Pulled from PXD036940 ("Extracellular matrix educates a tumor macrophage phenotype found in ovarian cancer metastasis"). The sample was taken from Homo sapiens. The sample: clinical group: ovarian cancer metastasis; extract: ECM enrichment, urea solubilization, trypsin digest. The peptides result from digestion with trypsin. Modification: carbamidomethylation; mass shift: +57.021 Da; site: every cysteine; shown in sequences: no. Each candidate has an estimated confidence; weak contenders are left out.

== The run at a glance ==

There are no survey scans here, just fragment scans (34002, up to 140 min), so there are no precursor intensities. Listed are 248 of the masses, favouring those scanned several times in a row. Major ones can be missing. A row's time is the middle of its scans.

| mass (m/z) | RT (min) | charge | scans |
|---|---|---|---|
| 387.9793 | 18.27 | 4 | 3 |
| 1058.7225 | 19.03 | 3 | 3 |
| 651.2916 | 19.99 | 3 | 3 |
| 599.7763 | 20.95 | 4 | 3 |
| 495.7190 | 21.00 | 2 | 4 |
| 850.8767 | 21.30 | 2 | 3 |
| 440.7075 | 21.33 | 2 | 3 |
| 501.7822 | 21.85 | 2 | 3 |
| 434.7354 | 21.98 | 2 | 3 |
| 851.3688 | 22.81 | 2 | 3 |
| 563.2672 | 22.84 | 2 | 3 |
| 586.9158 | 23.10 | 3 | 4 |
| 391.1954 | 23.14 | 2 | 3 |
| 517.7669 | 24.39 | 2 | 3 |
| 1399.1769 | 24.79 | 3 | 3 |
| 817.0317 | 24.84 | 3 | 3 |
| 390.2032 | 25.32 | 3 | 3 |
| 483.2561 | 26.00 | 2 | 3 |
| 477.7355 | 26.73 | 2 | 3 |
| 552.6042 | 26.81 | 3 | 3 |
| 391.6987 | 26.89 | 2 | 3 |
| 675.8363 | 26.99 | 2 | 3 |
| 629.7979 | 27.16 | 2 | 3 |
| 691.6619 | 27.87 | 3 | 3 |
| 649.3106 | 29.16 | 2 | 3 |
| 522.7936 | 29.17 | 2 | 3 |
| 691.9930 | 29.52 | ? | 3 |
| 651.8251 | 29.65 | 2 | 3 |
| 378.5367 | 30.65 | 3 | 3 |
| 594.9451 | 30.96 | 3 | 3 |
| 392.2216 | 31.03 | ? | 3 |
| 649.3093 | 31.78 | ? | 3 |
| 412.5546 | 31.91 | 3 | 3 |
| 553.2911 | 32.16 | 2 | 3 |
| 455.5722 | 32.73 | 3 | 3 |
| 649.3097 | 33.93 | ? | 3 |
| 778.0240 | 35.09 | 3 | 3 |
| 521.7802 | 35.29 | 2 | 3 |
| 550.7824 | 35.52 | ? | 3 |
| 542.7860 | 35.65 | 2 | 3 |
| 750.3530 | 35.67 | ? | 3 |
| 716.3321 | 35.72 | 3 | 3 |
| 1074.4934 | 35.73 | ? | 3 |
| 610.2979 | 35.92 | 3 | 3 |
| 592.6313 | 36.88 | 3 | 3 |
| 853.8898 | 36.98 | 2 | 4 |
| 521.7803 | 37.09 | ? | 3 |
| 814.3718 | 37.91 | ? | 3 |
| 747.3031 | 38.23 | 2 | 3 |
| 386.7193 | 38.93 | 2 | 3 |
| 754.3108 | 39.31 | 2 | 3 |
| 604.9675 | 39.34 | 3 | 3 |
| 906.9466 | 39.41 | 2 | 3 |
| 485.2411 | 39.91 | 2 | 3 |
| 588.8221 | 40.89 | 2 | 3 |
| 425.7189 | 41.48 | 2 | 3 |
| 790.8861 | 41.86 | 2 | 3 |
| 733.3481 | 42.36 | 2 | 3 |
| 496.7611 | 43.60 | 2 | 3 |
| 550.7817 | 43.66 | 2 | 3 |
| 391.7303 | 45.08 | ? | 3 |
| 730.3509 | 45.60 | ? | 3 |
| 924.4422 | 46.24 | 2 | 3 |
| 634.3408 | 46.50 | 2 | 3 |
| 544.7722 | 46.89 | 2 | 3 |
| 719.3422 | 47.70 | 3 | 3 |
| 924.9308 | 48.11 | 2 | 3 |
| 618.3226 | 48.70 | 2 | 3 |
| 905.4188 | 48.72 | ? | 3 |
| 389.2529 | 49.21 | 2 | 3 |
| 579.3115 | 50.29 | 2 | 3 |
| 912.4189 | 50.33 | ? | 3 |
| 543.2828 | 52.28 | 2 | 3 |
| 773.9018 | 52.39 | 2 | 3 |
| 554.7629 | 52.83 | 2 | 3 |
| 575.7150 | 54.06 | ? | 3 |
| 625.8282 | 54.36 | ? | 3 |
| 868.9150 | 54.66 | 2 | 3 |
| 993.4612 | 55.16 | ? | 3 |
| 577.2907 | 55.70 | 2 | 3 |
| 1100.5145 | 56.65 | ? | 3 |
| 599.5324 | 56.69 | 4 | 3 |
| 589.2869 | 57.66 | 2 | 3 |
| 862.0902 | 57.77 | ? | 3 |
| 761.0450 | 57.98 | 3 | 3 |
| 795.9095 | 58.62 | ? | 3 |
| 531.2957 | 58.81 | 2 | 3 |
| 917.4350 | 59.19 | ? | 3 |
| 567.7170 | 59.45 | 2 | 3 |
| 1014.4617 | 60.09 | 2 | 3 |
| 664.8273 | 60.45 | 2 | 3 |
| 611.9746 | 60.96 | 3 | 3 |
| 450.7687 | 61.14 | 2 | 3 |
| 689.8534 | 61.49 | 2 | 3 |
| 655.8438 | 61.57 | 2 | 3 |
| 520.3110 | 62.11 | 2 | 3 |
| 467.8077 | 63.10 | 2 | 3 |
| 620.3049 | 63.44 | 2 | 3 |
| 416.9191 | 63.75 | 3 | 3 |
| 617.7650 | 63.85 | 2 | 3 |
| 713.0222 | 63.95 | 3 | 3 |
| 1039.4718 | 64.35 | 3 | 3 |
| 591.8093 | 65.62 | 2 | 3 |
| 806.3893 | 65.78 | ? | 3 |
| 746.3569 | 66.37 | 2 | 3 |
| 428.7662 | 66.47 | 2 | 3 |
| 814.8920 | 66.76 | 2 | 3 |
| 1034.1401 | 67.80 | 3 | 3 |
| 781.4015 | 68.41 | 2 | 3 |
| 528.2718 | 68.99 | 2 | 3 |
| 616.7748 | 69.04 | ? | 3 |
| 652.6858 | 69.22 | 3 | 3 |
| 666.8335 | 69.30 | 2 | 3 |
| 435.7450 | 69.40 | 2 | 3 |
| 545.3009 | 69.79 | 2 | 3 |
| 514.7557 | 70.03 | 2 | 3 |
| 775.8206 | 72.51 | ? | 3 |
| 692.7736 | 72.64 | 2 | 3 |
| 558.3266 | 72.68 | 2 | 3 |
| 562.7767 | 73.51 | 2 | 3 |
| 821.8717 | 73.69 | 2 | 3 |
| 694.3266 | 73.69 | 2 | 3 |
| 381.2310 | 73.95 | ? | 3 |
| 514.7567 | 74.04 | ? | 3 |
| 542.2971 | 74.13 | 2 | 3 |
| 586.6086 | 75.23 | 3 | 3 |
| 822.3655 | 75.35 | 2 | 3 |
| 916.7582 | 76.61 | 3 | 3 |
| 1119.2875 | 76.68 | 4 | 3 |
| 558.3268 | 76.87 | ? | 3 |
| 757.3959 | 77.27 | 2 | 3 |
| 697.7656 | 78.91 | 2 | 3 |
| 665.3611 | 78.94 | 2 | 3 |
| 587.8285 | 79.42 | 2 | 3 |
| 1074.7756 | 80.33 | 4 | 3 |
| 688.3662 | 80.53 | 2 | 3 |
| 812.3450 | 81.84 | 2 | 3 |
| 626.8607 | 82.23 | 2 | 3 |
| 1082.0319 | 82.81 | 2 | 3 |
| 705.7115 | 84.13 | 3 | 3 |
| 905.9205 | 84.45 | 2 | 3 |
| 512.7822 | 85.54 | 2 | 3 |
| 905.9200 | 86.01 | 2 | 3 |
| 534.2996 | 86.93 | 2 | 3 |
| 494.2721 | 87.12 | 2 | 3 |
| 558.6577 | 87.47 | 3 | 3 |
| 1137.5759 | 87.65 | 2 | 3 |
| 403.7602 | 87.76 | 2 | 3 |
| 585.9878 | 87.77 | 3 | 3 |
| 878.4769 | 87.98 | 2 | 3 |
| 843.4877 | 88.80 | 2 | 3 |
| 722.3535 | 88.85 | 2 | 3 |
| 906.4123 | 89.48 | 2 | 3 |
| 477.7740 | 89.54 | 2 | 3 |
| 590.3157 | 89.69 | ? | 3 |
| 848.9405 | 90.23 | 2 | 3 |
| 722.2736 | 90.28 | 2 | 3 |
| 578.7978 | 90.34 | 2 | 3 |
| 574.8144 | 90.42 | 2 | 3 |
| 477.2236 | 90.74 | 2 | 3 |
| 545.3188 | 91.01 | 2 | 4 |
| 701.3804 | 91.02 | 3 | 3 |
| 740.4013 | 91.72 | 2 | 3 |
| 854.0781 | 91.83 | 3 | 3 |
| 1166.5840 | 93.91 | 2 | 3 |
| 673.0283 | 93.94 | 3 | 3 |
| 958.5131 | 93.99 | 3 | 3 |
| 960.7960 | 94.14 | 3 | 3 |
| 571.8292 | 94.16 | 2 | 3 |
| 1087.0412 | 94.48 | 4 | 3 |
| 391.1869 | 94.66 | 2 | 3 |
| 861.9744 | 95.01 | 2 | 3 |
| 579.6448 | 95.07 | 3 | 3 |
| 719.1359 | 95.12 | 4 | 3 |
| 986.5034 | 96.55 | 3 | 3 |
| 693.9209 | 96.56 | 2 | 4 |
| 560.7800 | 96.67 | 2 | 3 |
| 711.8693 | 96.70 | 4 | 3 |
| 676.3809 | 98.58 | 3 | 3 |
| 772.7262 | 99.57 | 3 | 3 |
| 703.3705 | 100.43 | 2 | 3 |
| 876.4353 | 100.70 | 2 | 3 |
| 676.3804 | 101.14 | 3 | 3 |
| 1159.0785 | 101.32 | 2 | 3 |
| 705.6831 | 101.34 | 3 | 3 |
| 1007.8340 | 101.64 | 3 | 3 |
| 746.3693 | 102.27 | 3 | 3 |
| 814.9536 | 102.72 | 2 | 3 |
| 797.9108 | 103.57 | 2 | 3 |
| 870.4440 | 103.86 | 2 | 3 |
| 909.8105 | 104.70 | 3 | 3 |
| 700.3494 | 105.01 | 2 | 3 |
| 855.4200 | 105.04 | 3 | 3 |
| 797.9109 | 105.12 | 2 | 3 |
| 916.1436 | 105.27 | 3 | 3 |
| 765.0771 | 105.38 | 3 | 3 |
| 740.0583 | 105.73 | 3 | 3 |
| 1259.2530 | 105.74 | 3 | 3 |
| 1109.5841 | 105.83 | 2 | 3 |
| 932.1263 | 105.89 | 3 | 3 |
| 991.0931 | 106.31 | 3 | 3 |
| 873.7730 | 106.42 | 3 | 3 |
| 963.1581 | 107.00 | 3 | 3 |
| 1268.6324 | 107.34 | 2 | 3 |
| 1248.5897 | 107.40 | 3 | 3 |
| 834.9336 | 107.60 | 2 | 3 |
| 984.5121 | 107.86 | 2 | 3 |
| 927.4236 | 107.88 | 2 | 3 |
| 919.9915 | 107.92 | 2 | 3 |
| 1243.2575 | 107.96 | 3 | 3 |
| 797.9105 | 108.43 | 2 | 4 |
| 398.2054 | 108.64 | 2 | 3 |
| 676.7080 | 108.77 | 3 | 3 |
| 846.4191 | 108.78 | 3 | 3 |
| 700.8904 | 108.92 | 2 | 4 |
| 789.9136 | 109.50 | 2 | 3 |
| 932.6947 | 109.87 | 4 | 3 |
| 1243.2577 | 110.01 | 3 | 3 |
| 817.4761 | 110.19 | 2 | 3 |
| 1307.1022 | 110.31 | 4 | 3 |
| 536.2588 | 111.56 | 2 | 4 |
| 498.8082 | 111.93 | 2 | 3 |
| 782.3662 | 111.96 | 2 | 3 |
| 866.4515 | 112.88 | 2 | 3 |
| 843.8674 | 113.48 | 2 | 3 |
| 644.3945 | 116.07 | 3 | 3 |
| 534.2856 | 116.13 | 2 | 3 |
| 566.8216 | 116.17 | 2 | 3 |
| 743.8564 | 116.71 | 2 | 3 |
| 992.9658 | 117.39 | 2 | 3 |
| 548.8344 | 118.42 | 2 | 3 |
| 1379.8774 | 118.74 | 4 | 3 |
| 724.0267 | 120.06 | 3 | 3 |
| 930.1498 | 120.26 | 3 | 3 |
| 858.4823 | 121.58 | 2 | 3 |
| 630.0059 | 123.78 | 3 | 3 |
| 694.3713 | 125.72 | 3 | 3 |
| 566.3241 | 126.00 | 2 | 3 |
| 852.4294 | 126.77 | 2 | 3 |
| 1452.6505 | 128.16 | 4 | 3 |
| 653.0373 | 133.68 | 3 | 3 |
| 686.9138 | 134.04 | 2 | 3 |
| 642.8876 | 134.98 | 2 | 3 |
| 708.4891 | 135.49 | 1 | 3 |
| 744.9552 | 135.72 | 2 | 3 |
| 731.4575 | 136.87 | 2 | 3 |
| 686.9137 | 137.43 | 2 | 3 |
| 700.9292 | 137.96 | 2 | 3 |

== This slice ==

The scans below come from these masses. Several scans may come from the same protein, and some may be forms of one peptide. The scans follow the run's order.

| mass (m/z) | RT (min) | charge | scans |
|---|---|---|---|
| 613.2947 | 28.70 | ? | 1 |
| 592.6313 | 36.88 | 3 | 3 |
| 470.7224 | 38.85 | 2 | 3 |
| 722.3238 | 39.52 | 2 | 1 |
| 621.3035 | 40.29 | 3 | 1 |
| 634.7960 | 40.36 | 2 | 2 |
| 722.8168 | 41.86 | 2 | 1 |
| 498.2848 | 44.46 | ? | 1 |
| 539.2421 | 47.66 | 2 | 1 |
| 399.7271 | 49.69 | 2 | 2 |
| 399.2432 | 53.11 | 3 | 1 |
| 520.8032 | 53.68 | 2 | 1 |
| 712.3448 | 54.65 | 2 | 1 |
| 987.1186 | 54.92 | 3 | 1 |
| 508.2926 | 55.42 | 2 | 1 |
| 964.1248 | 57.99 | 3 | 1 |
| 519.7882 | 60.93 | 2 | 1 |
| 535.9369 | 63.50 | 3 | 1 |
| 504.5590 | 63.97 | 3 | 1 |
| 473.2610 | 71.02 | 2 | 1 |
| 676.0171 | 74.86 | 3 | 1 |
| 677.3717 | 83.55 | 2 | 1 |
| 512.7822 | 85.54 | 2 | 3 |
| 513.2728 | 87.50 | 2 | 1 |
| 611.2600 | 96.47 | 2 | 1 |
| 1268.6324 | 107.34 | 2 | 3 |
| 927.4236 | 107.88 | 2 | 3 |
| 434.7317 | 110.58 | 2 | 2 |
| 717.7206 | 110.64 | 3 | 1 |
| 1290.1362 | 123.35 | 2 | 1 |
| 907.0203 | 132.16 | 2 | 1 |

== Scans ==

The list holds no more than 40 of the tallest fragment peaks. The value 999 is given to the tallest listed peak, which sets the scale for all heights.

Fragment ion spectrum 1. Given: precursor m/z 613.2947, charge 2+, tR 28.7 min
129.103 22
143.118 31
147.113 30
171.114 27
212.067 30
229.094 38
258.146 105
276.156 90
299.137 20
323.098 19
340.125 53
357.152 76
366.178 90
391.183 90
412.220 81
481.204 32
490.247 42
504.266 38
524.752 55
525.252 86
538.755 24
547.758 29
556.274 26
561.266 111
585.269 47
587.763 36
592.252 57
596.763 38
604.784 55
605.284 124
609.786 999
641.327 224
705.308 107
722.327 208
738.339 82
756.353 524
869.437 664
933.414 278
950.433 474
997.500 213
Best match: NNQIDHIDEK 99%
Source protein: Lumican (LUM, P51884)
Fragment matches: y1 147.113 | y2 276.156 | y3 391.183 | y4 504.266 | y5 641.327 | y6 756.353 | y7 869.437 | y8 997.500 | y9^2+ 556.274 | b2 229.094 | b3 357.152 | b5 585.269 | b6 722.327 | b8 950.433 | y1-18 129.103 | y2-18 258.146 | y6-18 738.339 | y8-18^2+ 490.247 | y9-17^2+ 547.758 | b2-17 212.067 | b3-17 340.125 | b8-17 933.414 | precursor-17^2+ 604.784 | int IDH 366.178 | int DHID 481.204

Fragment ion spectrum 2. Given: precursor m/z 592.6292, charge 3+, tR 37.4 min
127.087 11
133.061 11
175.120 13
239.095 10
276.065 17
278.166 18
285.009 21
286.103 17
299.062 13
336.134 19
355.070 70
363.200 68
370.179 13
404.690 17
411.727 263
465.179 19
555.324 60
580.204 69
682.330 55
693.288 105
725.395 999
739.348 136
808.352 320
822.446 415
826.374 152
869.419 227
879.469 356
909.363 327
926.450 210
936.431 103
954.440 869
Best match: RGPNGEAGSAGPP(ox)GPP(ox)GLR 35%
Source protein: Collagen alpha-2(I) chain (COL1A2, P08123), if the peptide is right
Fragment matches: y1 175.120 | y5 555.324 | y5^2+ 278.166 | y7 725.395 | y7^2+ 363.200 | y8 822.446 | y8^2+ 411.727 | y9 879.469 | b7 682.330 | b8 739.348 | b8^2+ 370.179 | b9 826.374 | b11 954.440 | b9-18^2+ 404.690 | b11-18 936.431 | a11 926.450

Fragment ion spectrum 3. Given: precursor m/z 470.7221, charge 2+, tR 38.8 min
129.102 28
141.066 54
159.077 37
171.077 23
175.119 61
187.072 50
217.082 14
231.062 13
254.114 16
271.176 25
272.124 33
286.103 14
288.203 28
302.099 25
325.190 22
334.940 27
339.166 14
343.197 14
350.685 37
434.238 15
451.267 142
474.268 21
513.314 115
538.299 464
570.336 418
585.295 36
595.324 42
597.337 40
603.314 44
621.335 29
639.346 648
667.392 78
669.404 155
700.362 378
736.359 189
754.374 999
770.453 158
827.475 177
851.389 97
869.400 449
Best match: AN(deam)DTSYIR 99%
Source protein: Mimecan (OGN, P20774)
Fragment matches: y1 175.119 | y2 288.203 | y3 451.267 | y4 538.299 | y5 639.346 | y6 754.374 | y7 869.400 | b2 187.072 | b3 302.099 | y2-17 271.176 | y3-17 434.238 | y5-18 621.335 | y6-18 736.359 | y7-18 851.389 | a2 159.077 | int DT 217.082 | int N(deam)D 231.062

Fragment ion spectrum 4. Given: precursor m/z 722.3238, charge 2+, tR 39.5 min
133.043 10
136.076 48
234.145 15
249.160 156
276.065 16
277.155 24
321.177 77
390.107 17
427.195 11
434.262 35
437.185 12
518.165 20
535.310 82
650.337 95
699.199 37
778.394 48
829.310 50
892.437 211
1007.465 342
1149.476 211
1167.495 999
Best match: YICDNQDTISSK 99%
Source protein: Albumin (ALB, P02769, Bos taurus), a common contaminant
Fragment matches: y2 234.145 | y3 321.177 | y4 434.262 | y5 535.310 | y6 650.337 | y7 778.394 | y8 892.437 | y9 1007.465 | y10 1167.495 | b2 277.155 | b3 437.185 | y10-18 1149.476 | a2 249.160 | int CD 276.065 | int CDN 390.107 | int CDNQ 518.165 | Imm-C(cam) 133.043 | Imm-Y 136.076

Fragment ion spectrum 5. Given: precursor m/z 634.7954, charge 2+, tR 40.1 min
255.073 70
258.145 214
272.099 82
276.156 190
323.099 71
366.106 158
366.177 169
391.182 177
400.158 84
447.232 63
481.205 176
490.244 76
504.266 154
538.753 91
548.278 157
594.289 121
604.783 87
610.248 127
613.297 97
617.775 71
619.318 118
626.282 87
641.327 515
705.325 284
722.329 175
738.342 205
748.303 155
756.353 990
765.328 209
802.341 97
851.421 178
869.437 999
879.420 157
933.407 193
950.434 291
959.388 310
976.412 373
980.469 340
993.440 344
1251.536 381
Compared with scan 1, the neutral mass is about 43.00 Da heavier. Shared peaks include that scan's y2, y3, y4, y5, y6 and y7. Moved by the same mass: scan 1's b2 to 272.099, b3 to 400.158, b6 to 765.328, b8 to 993.440.
Best match: (carb)-NNQIDHIDEK 85%
Source protein: Lumican (LUM, P51884)
Fragment matches: y2 276.156 | y3 391.182 | y4 504.266 | y5 641.327 | y6 756.353 | y7 869.437 | b2 272.099 | b3 400.158 | b6 765.328 | b8 993.440 | y2-18 258.145 | y6-18 738.342 | y7-18 851.421 | y8-17 980.469 | y8-18^2+ 490.244 | b2-17 255.073 | b6-17 748.303 | b8-17 976.412 | precursor-17^2+ 626.282 | int IDH 366.177 | int DHID 481.205

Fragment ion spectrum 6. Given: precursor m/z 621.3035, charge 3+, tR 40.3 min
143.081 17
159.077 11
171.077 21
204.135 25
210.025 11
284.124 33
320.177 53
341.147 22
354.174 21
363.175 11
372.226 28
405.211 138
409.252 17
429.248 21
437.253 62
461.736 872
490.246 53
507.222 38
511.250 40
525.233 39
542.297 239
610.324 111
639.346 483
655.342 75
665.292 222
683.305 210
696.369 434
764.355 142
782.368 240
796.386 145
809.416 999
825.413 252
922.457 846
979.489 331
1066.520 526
Best match: TGP(ox)P(ox)GPSGISGP(ox)P(ox)GPP(ox)GPAGK 35%; or TGPP(ox)GP(ox)SGISGP(ox)P(ox)GPP(ox)GPAGK 35%
Too few site-determining ions to place the modification firmly.
Source protein: Collagen alpha-2(I) chain (COL1A2, P08123), if the peptide is right
Fragment matches for the leading candidate: y2 204.135 | y4 372.226 | y5 429.248 | y6 542.297 | y7 639.346 | y7^2+ 320.177 | y8 696.369 | y9 809.416 | y9^2+ 405.211 | y10 922.457 | y10^2+ 461.736 | y11 979.489 | y11^2+ 490.246 | y12 1066.520 | b2 159.077 | b8 683.305 | b9 796.386 | b8-18 665.292 | int GP(ox)-28 143.081 | int GP(ox) 171.077 | int GP(ox)P(ox) 284.124 | int GP(ox)P(ox)G 341.147 | int P(ox)P(ox)GPSG 525.233

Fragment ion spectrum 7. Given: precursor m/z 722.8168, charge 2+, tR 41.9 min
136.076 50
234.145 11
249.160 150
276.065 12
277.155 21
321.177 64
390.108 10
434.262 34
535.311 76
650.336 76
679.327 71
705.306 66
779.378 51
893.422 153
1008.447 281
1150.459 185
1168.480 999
Against scan 4, this peptide measures about 0.99 Da heavier. Shared peaks include that scan's b2, y2, y3, y4, y5 and y6. Moved by the same mass: scan 4's y7 to 779.378, y8 to 893.422, y9 to 1008.447, y10 to 1168.480.
Best match: YICDNQ(deam)DTISSK 90%; or YICDN(deam)QDTISSK 10%
Too few site-determining ions to place the modification firmly.
Source protein: Albumin (ALB, P02769, Bos taurus), a common contaminant
Fragment matches for the leading candidate: y2 234.145 | y3 321.177 | y4 434.262 | y5 535.311 | y6 650.336 | y7 779.378 | y8 893.422 | y9 1008.447 | y10 1168.480 | b2 277.155 | y10-18 1150.459 | a2 249.160 | int CD 276.065 | int CDN 390.108 | Imm-Y 136.076

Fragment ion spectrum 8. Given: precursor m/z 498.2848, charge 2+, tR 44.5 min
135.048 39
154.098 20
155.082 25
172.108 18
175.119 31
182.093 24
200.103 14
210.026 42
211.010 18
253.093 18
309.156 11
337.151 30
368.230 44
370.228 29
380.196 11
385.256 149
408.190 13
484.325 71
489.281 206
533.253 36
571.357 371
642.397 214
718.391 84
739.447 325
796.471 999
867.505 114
Best match: QAGPASVPLR 99%
Source protein: Protein disulfide-isomerase A3 (PDIA3, P30101)
Fragment matches: y1 175.119 | y3 385.256 | y4 484.325 | y5 571.357 | y6 642.397 | y7 739.447 | y7^2+ 370.228 | y8 796.471 | y9 867.505 | b2 200.103 | y3-17 368.230 | b2-18 182.093 | b4-17 337.151 | b5-17 408.190 | a2 172.108 | precursor-18^2+ 489.281 | int GP 155.082

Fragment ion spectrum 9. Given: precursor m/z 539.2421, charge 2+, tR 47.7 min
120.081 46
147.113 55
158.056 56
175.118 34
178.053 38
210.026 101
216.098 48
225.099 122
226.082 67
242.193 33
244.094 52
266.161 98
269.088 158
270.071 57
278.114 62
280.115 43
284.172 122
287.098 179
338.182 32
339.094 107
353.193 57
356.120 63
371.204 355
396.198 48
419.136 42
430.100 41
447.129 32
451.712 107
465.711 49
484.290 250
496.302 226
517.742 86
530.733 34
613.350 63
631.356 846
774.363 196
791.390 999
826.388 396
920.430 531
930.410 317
Best match: (carb)-NECFLSHK 85%
Source protein: Albumin (ALB, P02769, Bos taurus), a common contaminant
Fragment matches: y1 147.113 | y2 284.172 | y3 371.204 | y4 484.290 | y5 631.356 | y6 791.390 | y6^2+ 396.198 | y7 920.430 | b1 158.056 | b2 287.098 | b3 447.129 | y2-18 266.161 | y3-18 353.193 | y5-18 613.350 | y6-17 774.363 | y7-18^2+ 451.712 | b2-18 269.088 | b2-17 270.071 | b3-17 430.100 | a3 419.136 | precursor-17^2+ 530.733 | int SH 225.099 | int LSH 338.182 | Imm-F 120.081

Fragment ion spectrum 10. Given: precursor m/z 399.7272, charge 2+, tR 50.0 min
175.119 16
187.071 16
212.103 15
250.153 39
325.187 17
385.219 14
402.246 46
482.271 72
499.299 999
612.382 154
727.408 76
Best match: ADIPNLR 99%
Source protein: Mimecan (OGN, P20774)
Fragment matches: y1 175.119 | y3 402.246 | y4 499.299 | y4^2+ 250.153 | y5 612.382 | y6 727.408 | b2 187.071 | y3-17 385.219 | y4-17 482.271 | int PN 212.103 | int IPN 325.187

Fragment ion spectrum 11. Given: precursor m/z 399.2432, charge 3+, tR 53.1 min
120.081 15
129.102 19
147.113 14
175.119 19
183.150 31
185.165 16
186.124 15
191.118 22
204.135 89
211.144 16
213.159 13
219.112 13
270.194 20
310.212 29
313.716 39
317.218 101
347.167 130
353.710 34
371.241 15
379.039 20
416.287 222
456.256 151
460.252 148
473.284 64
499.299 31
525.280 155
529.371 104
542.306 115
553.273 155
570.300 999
Best match: RLEGNPIVLGK 99%
Source protein: Mimecan (OGN, P20774)
Fragment matches: y1 147.113 | y2 204.135 | y3 317.218 | y4 416.287 | y5 529.371 | y6^2+ 313.716 | b2 270.194 | b4 456.256 | b5 570.300 | y1-18 129.102 | y2-18 186.124 | b3-18^2+ 191.118 | b5-17 553.273 | a3 371.241 | a5 542.306 | int PI-28 183.150 | int IV-28 185.165 | int PI 211.144 | int IV 213.159 | int PIV 310.212

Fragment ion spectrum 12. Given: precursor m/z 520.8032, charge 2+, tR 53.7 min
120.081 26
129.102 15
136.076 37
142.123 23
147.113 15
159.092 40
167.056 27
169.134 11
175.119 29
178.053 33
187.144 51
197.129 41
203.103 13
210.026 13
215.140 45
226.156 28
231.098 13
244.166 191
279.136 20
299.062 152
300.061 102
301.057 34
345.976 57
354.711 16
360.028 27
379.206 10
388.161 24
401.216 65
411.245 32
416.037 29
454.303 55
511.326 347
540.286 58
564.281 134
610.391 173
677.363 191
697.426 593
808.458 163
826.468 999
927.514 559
Best match: LTESVGPLPK 99%
Source protein: Lumican (LUM, P51884)
Fragment matches: y1 147.113 | y2 244.166 | y4 454.303 | y5 511.326 | y6 610.391 | y7 697.426 | y8 826.468 | y9 927.514 | b2 215.140 | y1-18 129.102 | y2-18 226.156 | y8-18 808.458 | b2-18 197.129 | a2 187.144 | int TE-28 203.103 | int TE 231.098

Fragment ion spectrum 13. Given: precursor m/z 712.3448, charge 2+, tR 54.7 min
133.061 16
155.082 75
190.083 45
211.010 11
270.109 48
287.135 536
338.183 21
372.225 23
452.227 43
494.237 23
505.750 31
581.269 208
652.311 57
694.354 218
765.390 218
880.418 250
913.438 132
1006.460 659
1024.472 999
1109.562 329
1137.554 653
Best match: LSHNELADSGIPGN 99%
Source protein: Lumican (LUM, P51884)
Fragment matches: y1 133.061 | y2 190.083 | y3 287.135 | b3 338.183 | b4 452.227 | b5 581.269 | b6 694.354 | b7 765.390 | b8 880.418 | b10 1024.472 | b11 1137.554 | y3-17 270.109 | b10-18 1006.460 | a11 1109.562 | int PG 155.082 | int HNEL 494.237

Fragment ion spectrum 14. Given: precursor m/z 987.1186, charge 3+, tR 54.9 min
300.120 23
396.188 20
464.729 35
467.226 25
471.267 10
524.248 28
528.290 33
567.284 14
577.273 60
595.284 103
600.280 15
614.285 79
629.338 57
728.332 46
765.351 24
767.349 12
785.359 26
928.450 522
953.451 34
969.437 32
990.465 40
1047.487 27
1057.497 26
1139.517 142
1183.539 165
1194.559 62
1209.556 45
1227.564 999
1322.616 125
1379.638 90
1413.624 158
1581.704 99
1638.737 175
Best match: GPP(ox)GAAGAP(ox)GPQGFQGPAGEP(ox)GEP(ox)GQTGPAGAR 35%
Source protein: Collagen alpha-2(I) chain (COL1A2, P08123), if the peptide is right
Fragment matches: y5 471.267 | y6 528.290 | y7 629.338 | b5 396.188 | b6 467.226 | b7 524.248 | b8 595.284 | b10 765.351 | b12 990.465 | b13 1047.487 | b14 1194.559 | b15 1322.616 | b16 1379.638 | y13-17 1209.556 | b8-18 577.273 | int GEP(ox) 300.120 | int P(ox)GPQGF 600.280

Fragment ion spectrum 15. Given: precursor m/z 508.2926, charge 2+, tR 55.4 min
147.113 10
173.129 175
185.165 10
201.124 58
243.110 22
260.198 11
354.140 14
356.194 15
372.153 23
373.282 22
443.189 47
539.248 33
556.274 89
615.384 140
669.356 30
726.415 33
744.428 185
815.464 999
Best match: SLAENQLLK 99%
Source protein: Mimecan (OGN, P20774)
Fragment matches: y1 147.113 | y2 260.198 | y3 373.282 | y5 615.384 | y6 744.428 | y7 815.464 | b2 201.124 | y6-18 726.415 | a2 173.129 | int NQ 243.110 | int ENQ-18 354.140 | int NQL 356.194 | int ENQ 372.153 | int AENQ 443.189

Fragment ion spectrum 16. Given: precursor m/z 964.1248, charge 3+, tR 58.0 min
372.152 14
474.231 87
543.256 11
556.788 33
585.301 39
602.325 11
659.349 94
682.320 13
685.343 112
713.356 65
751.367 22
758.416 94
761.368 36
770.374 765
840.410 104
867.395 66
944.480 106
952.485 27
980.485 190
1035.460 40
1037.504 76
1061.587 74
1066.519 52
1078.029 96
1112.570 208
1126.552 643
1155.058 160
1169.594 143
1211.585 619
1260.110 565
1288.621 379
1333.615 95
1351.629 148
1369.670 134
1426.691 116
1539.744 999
Best match: GEQGPP(ox)GPP(ox)GFQGLP(ox)GP(ox)SGPAGEVGKP(ox)GER 75%
Source protein: Collagen alpha-2(I) chain (COL1A2, P08123), if the peptide is right
Fragment matches: y4 474.231 | y5 602.325 | y6 659.349 | y7 758.416 | y9 944.480 | y11 1112.570 | y11^2+ 556.788 | y12 1169.594 | y12^2+ 585.301 | y14 1369.670 | y14^2+ 685.343 | y15 1426.691 | y16 1539.744 | y16^2+ 770.374 | y22^2+ 1078.029 | y23^2+ 1126.552 | y24^2+ 1155.058 | y25^2+ 1211.585 | y26^2+ 1260.110 | y27^2+ 1288.621 | b4 372.152 | b14 1351.629 | y16-18^2+ 761.368 | b11-18 1035.460 | b14-18 1333.615 | int PP(ox)GFQ 543.256

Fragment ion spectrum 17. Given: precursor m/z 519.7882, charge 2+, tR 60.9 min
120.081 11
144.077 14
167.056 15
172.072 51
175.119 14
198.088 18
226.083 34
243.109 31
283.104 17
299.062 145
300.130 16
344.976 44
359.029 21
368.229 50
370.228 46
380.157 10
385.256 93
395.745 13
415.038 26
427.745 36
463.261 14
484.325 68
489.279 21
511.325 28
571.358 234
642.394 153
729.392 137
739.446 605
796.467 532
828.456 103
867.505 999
Relative to scan 8, this peptide measures about 43.01 Da heavier. Recurring here: scan 8's y3, y4, y5, y6, y7, y7^2+, y8 and y9. Moved by the same mass: scan 8's b2 to 243.109.
Best match: (carb)-QAGPASVPLR 60%
Source protein: Protein disulfide-isomerase A3 (PDIA3, P30101), if the peptide is right
Fragment matches: y1 175.119 | y3 385.256 | y4 484.325 | y5 571.358 | y6 642.394 | y7 739.446 | y7^2+ 370.228 | y8 796.467 | y9 867.505 | b1 172.072 | b2 243.109 | b3 300.130 | y3-17 368.229 | b2-17 226.083 | b3-17 283.104 | b4-17 380.157 | a1 144.077

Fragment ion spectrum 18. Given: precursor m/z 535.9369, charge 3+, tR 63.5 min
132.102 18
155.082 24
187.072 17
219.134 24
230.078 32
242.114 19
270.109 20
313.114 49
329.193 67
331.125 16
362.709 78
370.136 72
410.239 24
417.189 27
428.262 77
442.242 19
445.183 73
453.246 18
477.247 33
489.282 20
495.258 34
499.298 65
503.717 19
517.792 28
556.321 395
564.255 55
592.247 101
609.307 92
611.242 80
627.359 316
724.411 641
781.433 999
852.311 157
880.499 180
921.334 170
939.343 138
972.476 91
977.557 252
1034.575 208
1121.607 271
Best match: (carb)-GETGPSGPVGPAGAVGPR 75%
Source protein: Collagen alpha-2(I) chain (COL1A2, P08123), if the peptide is right
Fragment matches: y3 329.193 | y4 428.262 | y5 499.298 | y6 556.321 | y7 627.359 | y8 724.411 | y8^2+ 362.709 | y9 781.433 | y10 880.499 | y11 977.557 | y11^2+ 489.282 | y12 1034.575 | y12^2+ 517.792 | y13 1121.607 | b2 230.078 | b3 331.125 | b3-18 313.114 | b4-18 370.136 | b7-18 611.242 | int GP 155.082 | int GPS 242.114 | int PAGAVG 453.246 | int PSGPVG 495.258

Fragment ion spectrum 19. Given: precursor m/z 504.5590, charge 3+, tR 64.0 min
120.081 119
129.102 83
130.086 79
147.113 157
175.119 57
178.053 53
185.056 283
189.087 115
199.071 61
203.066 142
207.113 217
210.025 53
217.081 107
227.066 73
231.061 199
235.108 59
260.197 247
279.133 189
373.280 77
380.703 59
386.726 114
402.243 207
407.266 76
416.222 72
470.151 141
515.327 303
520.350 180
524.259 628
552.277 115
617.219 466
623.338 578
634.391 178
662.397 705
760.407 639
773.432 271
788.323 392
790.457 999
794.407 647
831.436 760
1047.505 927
Best match: DDSFSEAHSEFLK 99%
Source protein: Protein disulfide-isomerase A3 (PDIA3, P30101)
Fragment matches: y1 147.113 | y2 260.197 | y3 407.266 | y5 623.338 | y6^2+ 380.703 | y7 831.436 | y7^2+ 416.222 | y9 1047.505 | y9^2+ 524.259 | b2 231.061 | y1-18 129.102 | y1-17 130.086 | a2 203.066 | int SE-28 189.087 | int SE-18 199.071 | int SF-28 207.113 | int SE 217.081 | int SF 235.108 | Imm-F 120.081

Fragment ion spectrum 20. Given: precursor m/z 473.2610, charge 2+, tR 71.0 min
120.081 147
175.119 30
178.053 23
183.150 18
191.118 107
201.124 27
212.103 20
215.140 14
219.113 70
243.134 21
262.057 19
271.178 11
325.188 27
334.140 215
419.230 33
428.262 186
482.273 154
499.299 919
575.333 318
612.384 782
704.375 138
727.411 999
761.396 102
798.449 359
Relative to scan 10, this peptide measures about 147.07 Da heavier. Recurring here: that scan's y1, y4, y5 and y6. Shifted by that mass: that scan's b2 to 334.140 (b3 here).
Best match: FADIPNLR 99%
Source protein: Mimecan (OGN, P20774)
Fragment matches: y1 175.119 | y4 499.299 | y5 612.384 | y6 727.411 | y7 798.449 | b2 219.113 | b3 334.140 | y2-17 271.178 | y4-17 482.273 | a2 191.118 | int PN 212.103 | int IPN 325.188 | Imm-F 120.081

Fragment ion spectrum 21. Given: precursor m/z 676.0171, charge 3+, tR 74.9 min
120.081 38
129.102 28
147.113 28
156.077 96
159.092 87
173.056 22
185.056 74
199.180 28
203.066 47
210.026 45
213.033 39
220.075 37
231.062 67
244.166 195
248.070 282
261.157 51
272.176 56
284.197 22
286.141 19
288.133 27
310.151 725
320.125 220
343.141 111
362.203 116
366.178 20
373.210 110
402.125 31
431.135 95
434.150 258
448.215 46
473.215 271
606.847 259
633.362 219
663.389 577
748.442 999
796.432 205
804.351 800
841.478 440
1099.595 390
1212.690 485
Best match: DDNGEGIILFRPSHLTNK 99%
Source protein: Protein disulfide-isomerase A3 (PDIA3, P30101)
Fragment matches: y1 147.113 | y2 261.157 | y3 362.203 | y7 796.432 | y9 1099.595 | y10 1212.690 | y10^2+ 606.847 | y11^2+ 663.389 | y13^2+ 748.442 | y15^2+ 841.478 | b2 231.062 | b4 402.125 | y1-18 129.102 | a2 203.066 | int GII 284.197 | Imm-F 120.081

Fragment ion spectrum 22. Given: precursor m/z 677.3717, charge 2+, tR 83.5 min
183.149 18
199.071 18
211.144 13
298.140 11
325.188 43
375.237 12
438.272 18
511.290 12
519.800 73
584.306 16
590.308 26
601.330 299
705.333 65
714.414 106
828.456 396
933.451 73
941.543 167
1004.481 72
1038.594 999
Best match: ESVPLNLPESLR 99%
Source protein: Mimecan (OGN, P20774)
Fragment matches: y3 375.237 | y5 601.330 | y6 714.414 | y7 828.456 | y8 941.543 | y9 1038.594 | y9^2+ 519.800 | y5-17 584.306 | y9-17^2+ 511.290 | b2-18 199.071 | b3-18 298.140 | int PL-28 183.149 | int PL 211.144 | int PLN 325.188 | int PLNL 438.272

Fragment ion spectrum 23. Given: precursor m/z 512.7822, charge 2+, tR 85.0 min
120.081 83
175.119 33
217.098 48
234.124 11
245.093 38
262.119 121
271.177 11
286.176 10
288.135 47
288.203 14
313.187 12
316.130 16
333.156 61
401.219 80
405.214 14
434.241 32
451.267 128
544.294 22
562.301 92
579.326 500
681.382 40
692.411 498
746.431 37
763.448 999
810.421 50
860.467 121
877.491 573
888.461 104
Best match: FNALQYLR 99%
Source protein: Lumican (LUM, P51884)
Fragment matches: y1 175.119 | y2 288.203 | y3 451.267 | y4 579.326 | y5 692.411 | y6 763.448 | y7 877.491 | b2 262.119 | b3 333.156 | y2-17 271.177 | y3-17 434.241 | y4-17 562.301 | y7-17 860.467 | b2-17 245.093 | b3-17 316.130 | a2 234.124 | int ALQ 313.187 | int LQY 405.214 | Imm-F 120.081

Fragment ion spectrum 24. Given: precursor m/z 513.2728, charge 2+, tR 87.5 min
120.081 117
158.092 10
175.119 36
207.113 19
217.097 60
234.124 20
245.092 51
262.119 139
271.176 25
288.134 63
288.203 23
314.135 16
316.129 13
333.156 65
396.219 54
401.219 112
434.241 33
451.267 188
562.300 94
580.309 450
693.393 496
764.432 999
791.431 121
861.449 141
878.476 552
Compared with scan 23, this peptide measures about 0.98 Da heavier. Recurring here: that scan's b2, b3, y1, y2 and y3. Moved by the same mass: that scan's y4 to 580.309, y5 to 693.393, y6 to 764.432, y7 to 878.476.
Best match: FNALQ(deam)YLR 99%
Source protein: Lumican (LUM, P51884)
Fragment matches: y1 175.119 | y2 288.203 | y3 451.267 | y4 580.309 | y5 693.393 | y6 764.432 | y7 878.476 | b2 262.119 | b3 333.156 | y1-17 158.092 | y2-17 271.176 | y3-17 434.241 | y4-18 562.300 | y7-17 861.449 | b2-17 245.092 | b3-17 316.129 | a2 234.124 | Imm-F 120.081

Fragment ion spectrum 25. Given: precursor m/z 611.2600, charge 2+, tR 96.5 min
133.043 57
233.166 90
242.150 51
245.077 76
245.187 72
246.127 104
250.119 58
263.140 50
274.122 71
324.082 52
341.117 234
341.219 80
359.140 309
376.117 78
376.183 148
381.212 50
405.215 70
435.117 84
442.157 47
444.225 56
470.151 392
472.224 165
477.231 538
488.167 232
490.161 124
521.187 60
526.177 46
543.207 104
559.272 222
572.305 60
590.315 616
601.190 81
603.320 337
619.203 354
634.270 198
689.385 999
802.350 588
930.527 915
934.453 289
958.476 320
Best match: ENDEMPTCLL 80%
Source protein: Mimecan (OGN, P20774), if the peptide is right
Fragment matches: y2 245.187 | y3 405.215 | y5 603.320 | b4 488.167 | b5 619.203 | b4-18 470.151 | b5-18 601.190 | Imm-C(cam) 133.043

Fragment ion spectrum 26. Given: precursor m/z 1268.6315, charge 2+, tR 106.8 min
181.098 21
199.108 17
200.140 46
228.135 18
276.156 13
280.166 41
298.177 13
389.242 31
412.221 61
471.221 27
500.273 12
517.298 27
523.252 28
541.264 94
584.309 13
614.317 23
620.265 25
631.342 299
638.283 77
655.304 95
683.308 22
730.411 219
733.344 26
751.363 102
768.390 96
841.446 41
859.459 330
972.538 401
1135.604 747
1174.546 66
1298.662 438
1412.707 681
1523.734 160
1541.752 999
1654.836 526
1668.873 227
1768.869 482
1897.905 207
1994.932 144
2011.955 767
Best match: NIPTVNENLENYYLEVNQLEK 99%
Source protein: Lumican (LUM, P51884)
Fragment matches: y2 276.156 | y3 389.242 | y4 517.298 | y5 631.342 | y6 730.411 | y7 859.459 | y8 972.538 | y9 1135.604 | y10 1298.662 | y11 1412.707 | y12 1541.752 | y13 1654.836 | y14 1768.869 | y15 1897.905 | y16 2011.955 | b2 228.135 | b7 768.390 | y4-17 500.273 | y5-17 614.317 | y7-18 841.446 | y12-18 1523.734 | y16-17 1994.932 | b7-17 751.363 | a2 200.140 | int PT-18 181.098 | int PT 199.108 | int PTV-18 280.166 | int PTV 298.177 | int PTVN 412.221 | int NENL 471.221 | int PTVNE 541.264 | int PTVNEN 655.304

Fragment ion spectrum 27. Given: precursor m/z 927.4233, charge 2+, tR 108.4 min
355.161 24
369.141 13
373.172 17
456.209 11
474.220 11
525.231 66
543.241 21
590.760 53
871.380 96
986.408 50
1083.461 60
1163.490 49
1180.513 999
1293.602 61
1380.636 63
Best match: (carb)-ISETSLPPDMYECLR 85%
Source protein: Lumican (LUM, P51884)
Fragment matches: y6 871.380 | y7 986.408 | y8 1083.461 | y9 1180.513 | y9^2+ 590.760 | y10 1293.602 | y11 1380.636 | b3 373.172 | b4 474.220 | y9-17 1163.490 | b3-18 355.161 | b4-18 456.209 | b5-18 543.241

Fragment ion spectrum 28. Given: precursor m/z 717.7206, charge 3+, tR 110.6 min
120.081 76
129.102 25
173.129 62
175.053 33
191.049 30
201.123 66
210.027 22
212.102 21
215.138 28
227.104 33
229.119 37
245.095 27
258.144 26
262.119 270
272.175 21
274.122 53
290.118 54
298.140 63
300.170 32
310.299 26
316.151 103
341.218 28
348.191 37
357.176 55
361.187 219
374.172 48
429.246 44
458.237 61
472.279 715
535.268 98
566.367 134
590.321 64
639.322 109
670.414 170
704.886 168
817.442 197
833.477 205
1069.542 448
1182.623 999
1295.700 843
Best match: VTDLQWLILDHNLLENSK 99%
Source protein: Lumican (LUM, P51884)
Fragment matches: y3 348.191 | y5 590.321 | y7 817.442 | y9 1069.542 | y9^2+ 535.268 | y10 1182.623 | y11 1295.700 | y12^2+ 704.886 | b2 201.123 | b3 316.151 | y1-18 129.102 | b3-18 298.140 | a2 173.129 | int DL 229.119 | int WL-28 272.175 | int WL 300.170 | int NLL 341.218 | int DLQ 357.176

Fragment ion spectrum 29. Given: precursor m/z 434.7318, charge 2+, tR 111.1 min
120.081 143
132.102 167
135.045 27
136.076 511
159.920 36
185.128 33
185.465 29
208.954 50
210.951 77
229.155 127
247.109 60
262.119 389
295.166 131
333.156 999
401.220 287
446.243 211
Compared with scan 23, this peptide measures about 156.10 Da lighter. Shared peaks include that scan's b2 and b3. Shifted by that mass: scan 23's y2 to 132.102 (y1 here), y3 to 295.166 (y2 here).
Best match: FNALQYL 98%
Source protein: Lumican (LUM, P51884)
Fragment matches: y1 132.102 | y2 295.166 | b2 262.119 | b3 333.156 | b4 446.243 | int AL 185.128 | Imm-F 120.081 | Imm-Y 136.076

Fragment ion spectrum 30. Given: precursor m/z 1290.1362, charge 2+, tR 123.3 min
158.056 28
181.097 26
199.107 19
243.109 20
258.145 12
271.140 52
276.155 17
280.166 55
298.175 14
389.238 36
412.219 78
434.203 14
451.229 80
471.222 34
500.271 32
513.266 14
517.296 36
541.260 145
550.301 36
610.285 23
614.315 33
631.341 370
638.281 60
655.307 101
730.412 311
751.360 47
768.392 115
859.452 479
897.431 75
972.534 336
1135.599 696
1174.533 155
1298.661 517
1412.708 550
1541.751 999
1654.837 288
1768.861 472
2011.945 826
Relative to scan 26, this peptide measures about 43.01 Da heavier. Shared peaks include that scan's y8, y9, y10, y11, y12, y13, y14 and y16. Moved by the same mass: scan 26's b2 to 271.140.
Best match: (carb)-NIPTVNENLENYYLEVNQLEK 85%
Source protein: Lumican (LUM, P51884)
Fragment matches: y2 276.155 | y3 389.238 | y4 517.296 | y5 631.341 | y6 730.412 | y7 859.452 | y8 972.534 | y9 1135.599 | y10 1298.661 | y11 1412.708 | y12 1541.751 | y13 1654.837 | y14 1768.861 | y16 2011.945 | b1 158.056 | b2 271.140 | y2-18 258.145 | y4-17 500.271 | y5-17 614.315 | b4-18 451.229 | b5-18 550.301 | int PT-18 181.097 | int PT 199.107 | int NQ 243.109 | int PTV-18 280.166 | int PTV 298.175 | int PTVN 412.219 | int NENL 471.222 | int PTVNE 541.260 | int PTVNEN 655.307

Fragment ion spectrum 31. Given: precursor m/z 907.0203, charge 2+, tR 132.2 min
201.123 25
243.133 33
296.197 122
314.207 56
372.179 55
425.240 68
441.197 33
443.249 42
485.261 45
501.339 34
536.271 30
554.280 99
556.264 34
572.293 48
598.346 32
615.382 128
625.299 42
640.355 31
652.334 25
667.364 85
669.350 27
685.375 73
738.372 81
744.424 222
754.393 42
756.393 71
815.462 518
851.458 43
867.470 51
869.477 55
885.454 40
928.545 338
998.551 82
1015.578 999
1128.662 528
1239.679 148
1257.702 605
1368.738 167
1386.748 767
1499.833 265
Compared with scan 15, the neutral mass is about 797.46 Da heavier. Shared peaks include that scan's y5, y6 and y7.
Best match: LSLLEELSLAENQLLK 99%
Source protein: Mimecan (OGN, P20774)
Fragment matches: y4 501.339 | y5 615.382 | y6 744.424 | y7 815.462 | y8 928.545 | y9 1015.578 | y10 1128.662 | y11 1257.702 | y12 1386.748 | y13 1499.833 | b2 201.123 | b3 314.207 | b6 685.375 | y9-17 998.551 | y12-18 1368.738 | b3-18 296.197 | b6-18 667.364 | int LE 243.133 | int LEE 372.179 | int SLLE 443.249 | int LLEE 485.261

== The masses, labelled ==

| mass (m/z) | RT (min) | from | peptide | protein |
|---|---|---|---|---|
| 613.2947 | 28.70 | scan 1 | NNQIDHIDEK | LUM |
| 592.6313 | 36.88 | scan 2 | RGPNGEAGSAGPP(ox)GPP(ox)GLR (only a guess) | COL1A2, if the peptide is right |
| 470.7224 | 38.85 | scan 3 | AN(deam)DTSYIR | OGN |
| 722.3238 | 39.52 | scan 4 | YICDNQDTISSK | ALB of Bos taurus, a contaminant |
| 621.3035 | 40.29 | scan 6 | TGP(ox)P(ox)GPSGISGP(ox)P(ox)GPP(ox)GPAGK (only a guess) | COL1A2, if the peptide is right |
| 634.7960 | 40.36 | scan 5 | (carb)-NNQIDHIDEK | LUM |
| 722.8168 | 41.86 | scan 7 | YICDNQ(deam)DTISSK (site uncertain) | ALB of Bos taurus, a contaminant |
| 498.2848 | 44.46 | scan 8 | QAGPASVPLR | PDIA3 |
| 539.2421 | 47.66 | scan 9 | (carb)-NECFLSHK | ALB of Bos taurus, a contaminant |
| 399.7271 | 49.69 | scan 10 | ADIPNLR | OGN |
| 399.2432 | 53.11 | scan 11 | RLEGNPIVLGK | OGN |
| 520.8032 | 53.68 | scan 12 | LTESVGPLPK | LUM |
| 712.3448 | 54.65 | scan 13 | LSHNELADSGIPGN | LUM |
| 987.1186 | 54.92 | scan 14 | GPP(ox)GAAGAP(ox)GPQGFQGPAGEP(ox)GEP(ox)GQTGPAGAR (only a guess) | COL1A2, if the peptide is right |
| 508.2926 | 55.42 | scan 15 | SLAENQLLK | OGN |
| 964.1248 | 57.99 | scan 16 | GEQGPP(ox)GPP(ox)GFQGLP(ox)GP(ox)SGPAGEVGKP(ox)GER (uncertain) | COL1A2, if the peptide is right |
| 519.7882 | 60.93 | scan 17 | (carb)-QAGPASVPLR (uncertain) | PDIA3, if the peptide is right |
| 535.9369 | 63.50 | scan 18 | (carb)-GETGPSGPVGPAGAVGPR (uncertain) | COL1A2, if the peptide is right |
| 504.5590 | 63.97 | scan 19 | DDSFSEAHSEFLK | PDIA3 |
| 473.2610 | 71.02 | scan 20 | FADIPNLR | OGN |
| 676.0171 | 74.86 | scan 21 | DDNGEGIILFRPSHLTNK | PDIA3 |
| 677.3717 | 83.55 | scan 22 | ESVPLNLPESLR | OGN |
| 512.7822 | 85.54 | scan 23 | FNALQYLR | LUM |
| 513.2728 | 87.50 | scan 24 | FNALQ(deam)YLR | LUM |
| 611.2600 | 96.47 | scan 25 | ENDEMPTCLL (uncertain) | OGN, if the peptide is right |
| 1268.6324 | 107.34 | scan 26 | NIPTVNENLENYYLEVNQLEK | LUM |
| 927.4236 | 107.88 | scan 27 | (carb)-ISETSLPPDMYECLR | LUM |
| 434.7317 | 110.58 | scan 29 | FNALQYL | LUM |
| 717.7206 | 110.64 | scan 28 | VTDLQWLILDHNLLENSK | LUM |
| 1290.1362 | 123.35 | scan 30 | (carb)-NIPTVNENLENYYLEVNQLEK | LUM |
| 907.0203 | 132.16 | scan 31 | LSLLEELSLAENQLLK | OGN |

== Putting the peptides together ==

- Scans 1, 5, 12, 13, 23, 24, 26, 27, 28, 29 and 30: 8 peptides of Lumican (LUM, P51884). These scans cover residues 75-84, 89-106, 128-137, 228-249, 268-288 and 316-330 of its 338 residues.
- Scans 3, 10, 11, 15, 20, 22 and 31: 7 peptides of Mimecan (OGN, P20774). These scans cover residues 139-146, 166-181, 226-237, 257-264 and 271-281 of its 298 residues. Scan 25 may belong here too.
- Scans 4, 7 and 9: 2 peptides of Albumin (ALB, P02769, Bos taurus), a common contaminant. These scans cover residues 123-130 and 286-297 of its 607 residues.
- Scans 8, 19 and 21: 3 peptides of Protein disulfide-isomerase A3 (PDIA3, P30101). These scans cover residues 131-140, 161-173 and 197-214 of its 505 residues. Scan 17 may belong here too.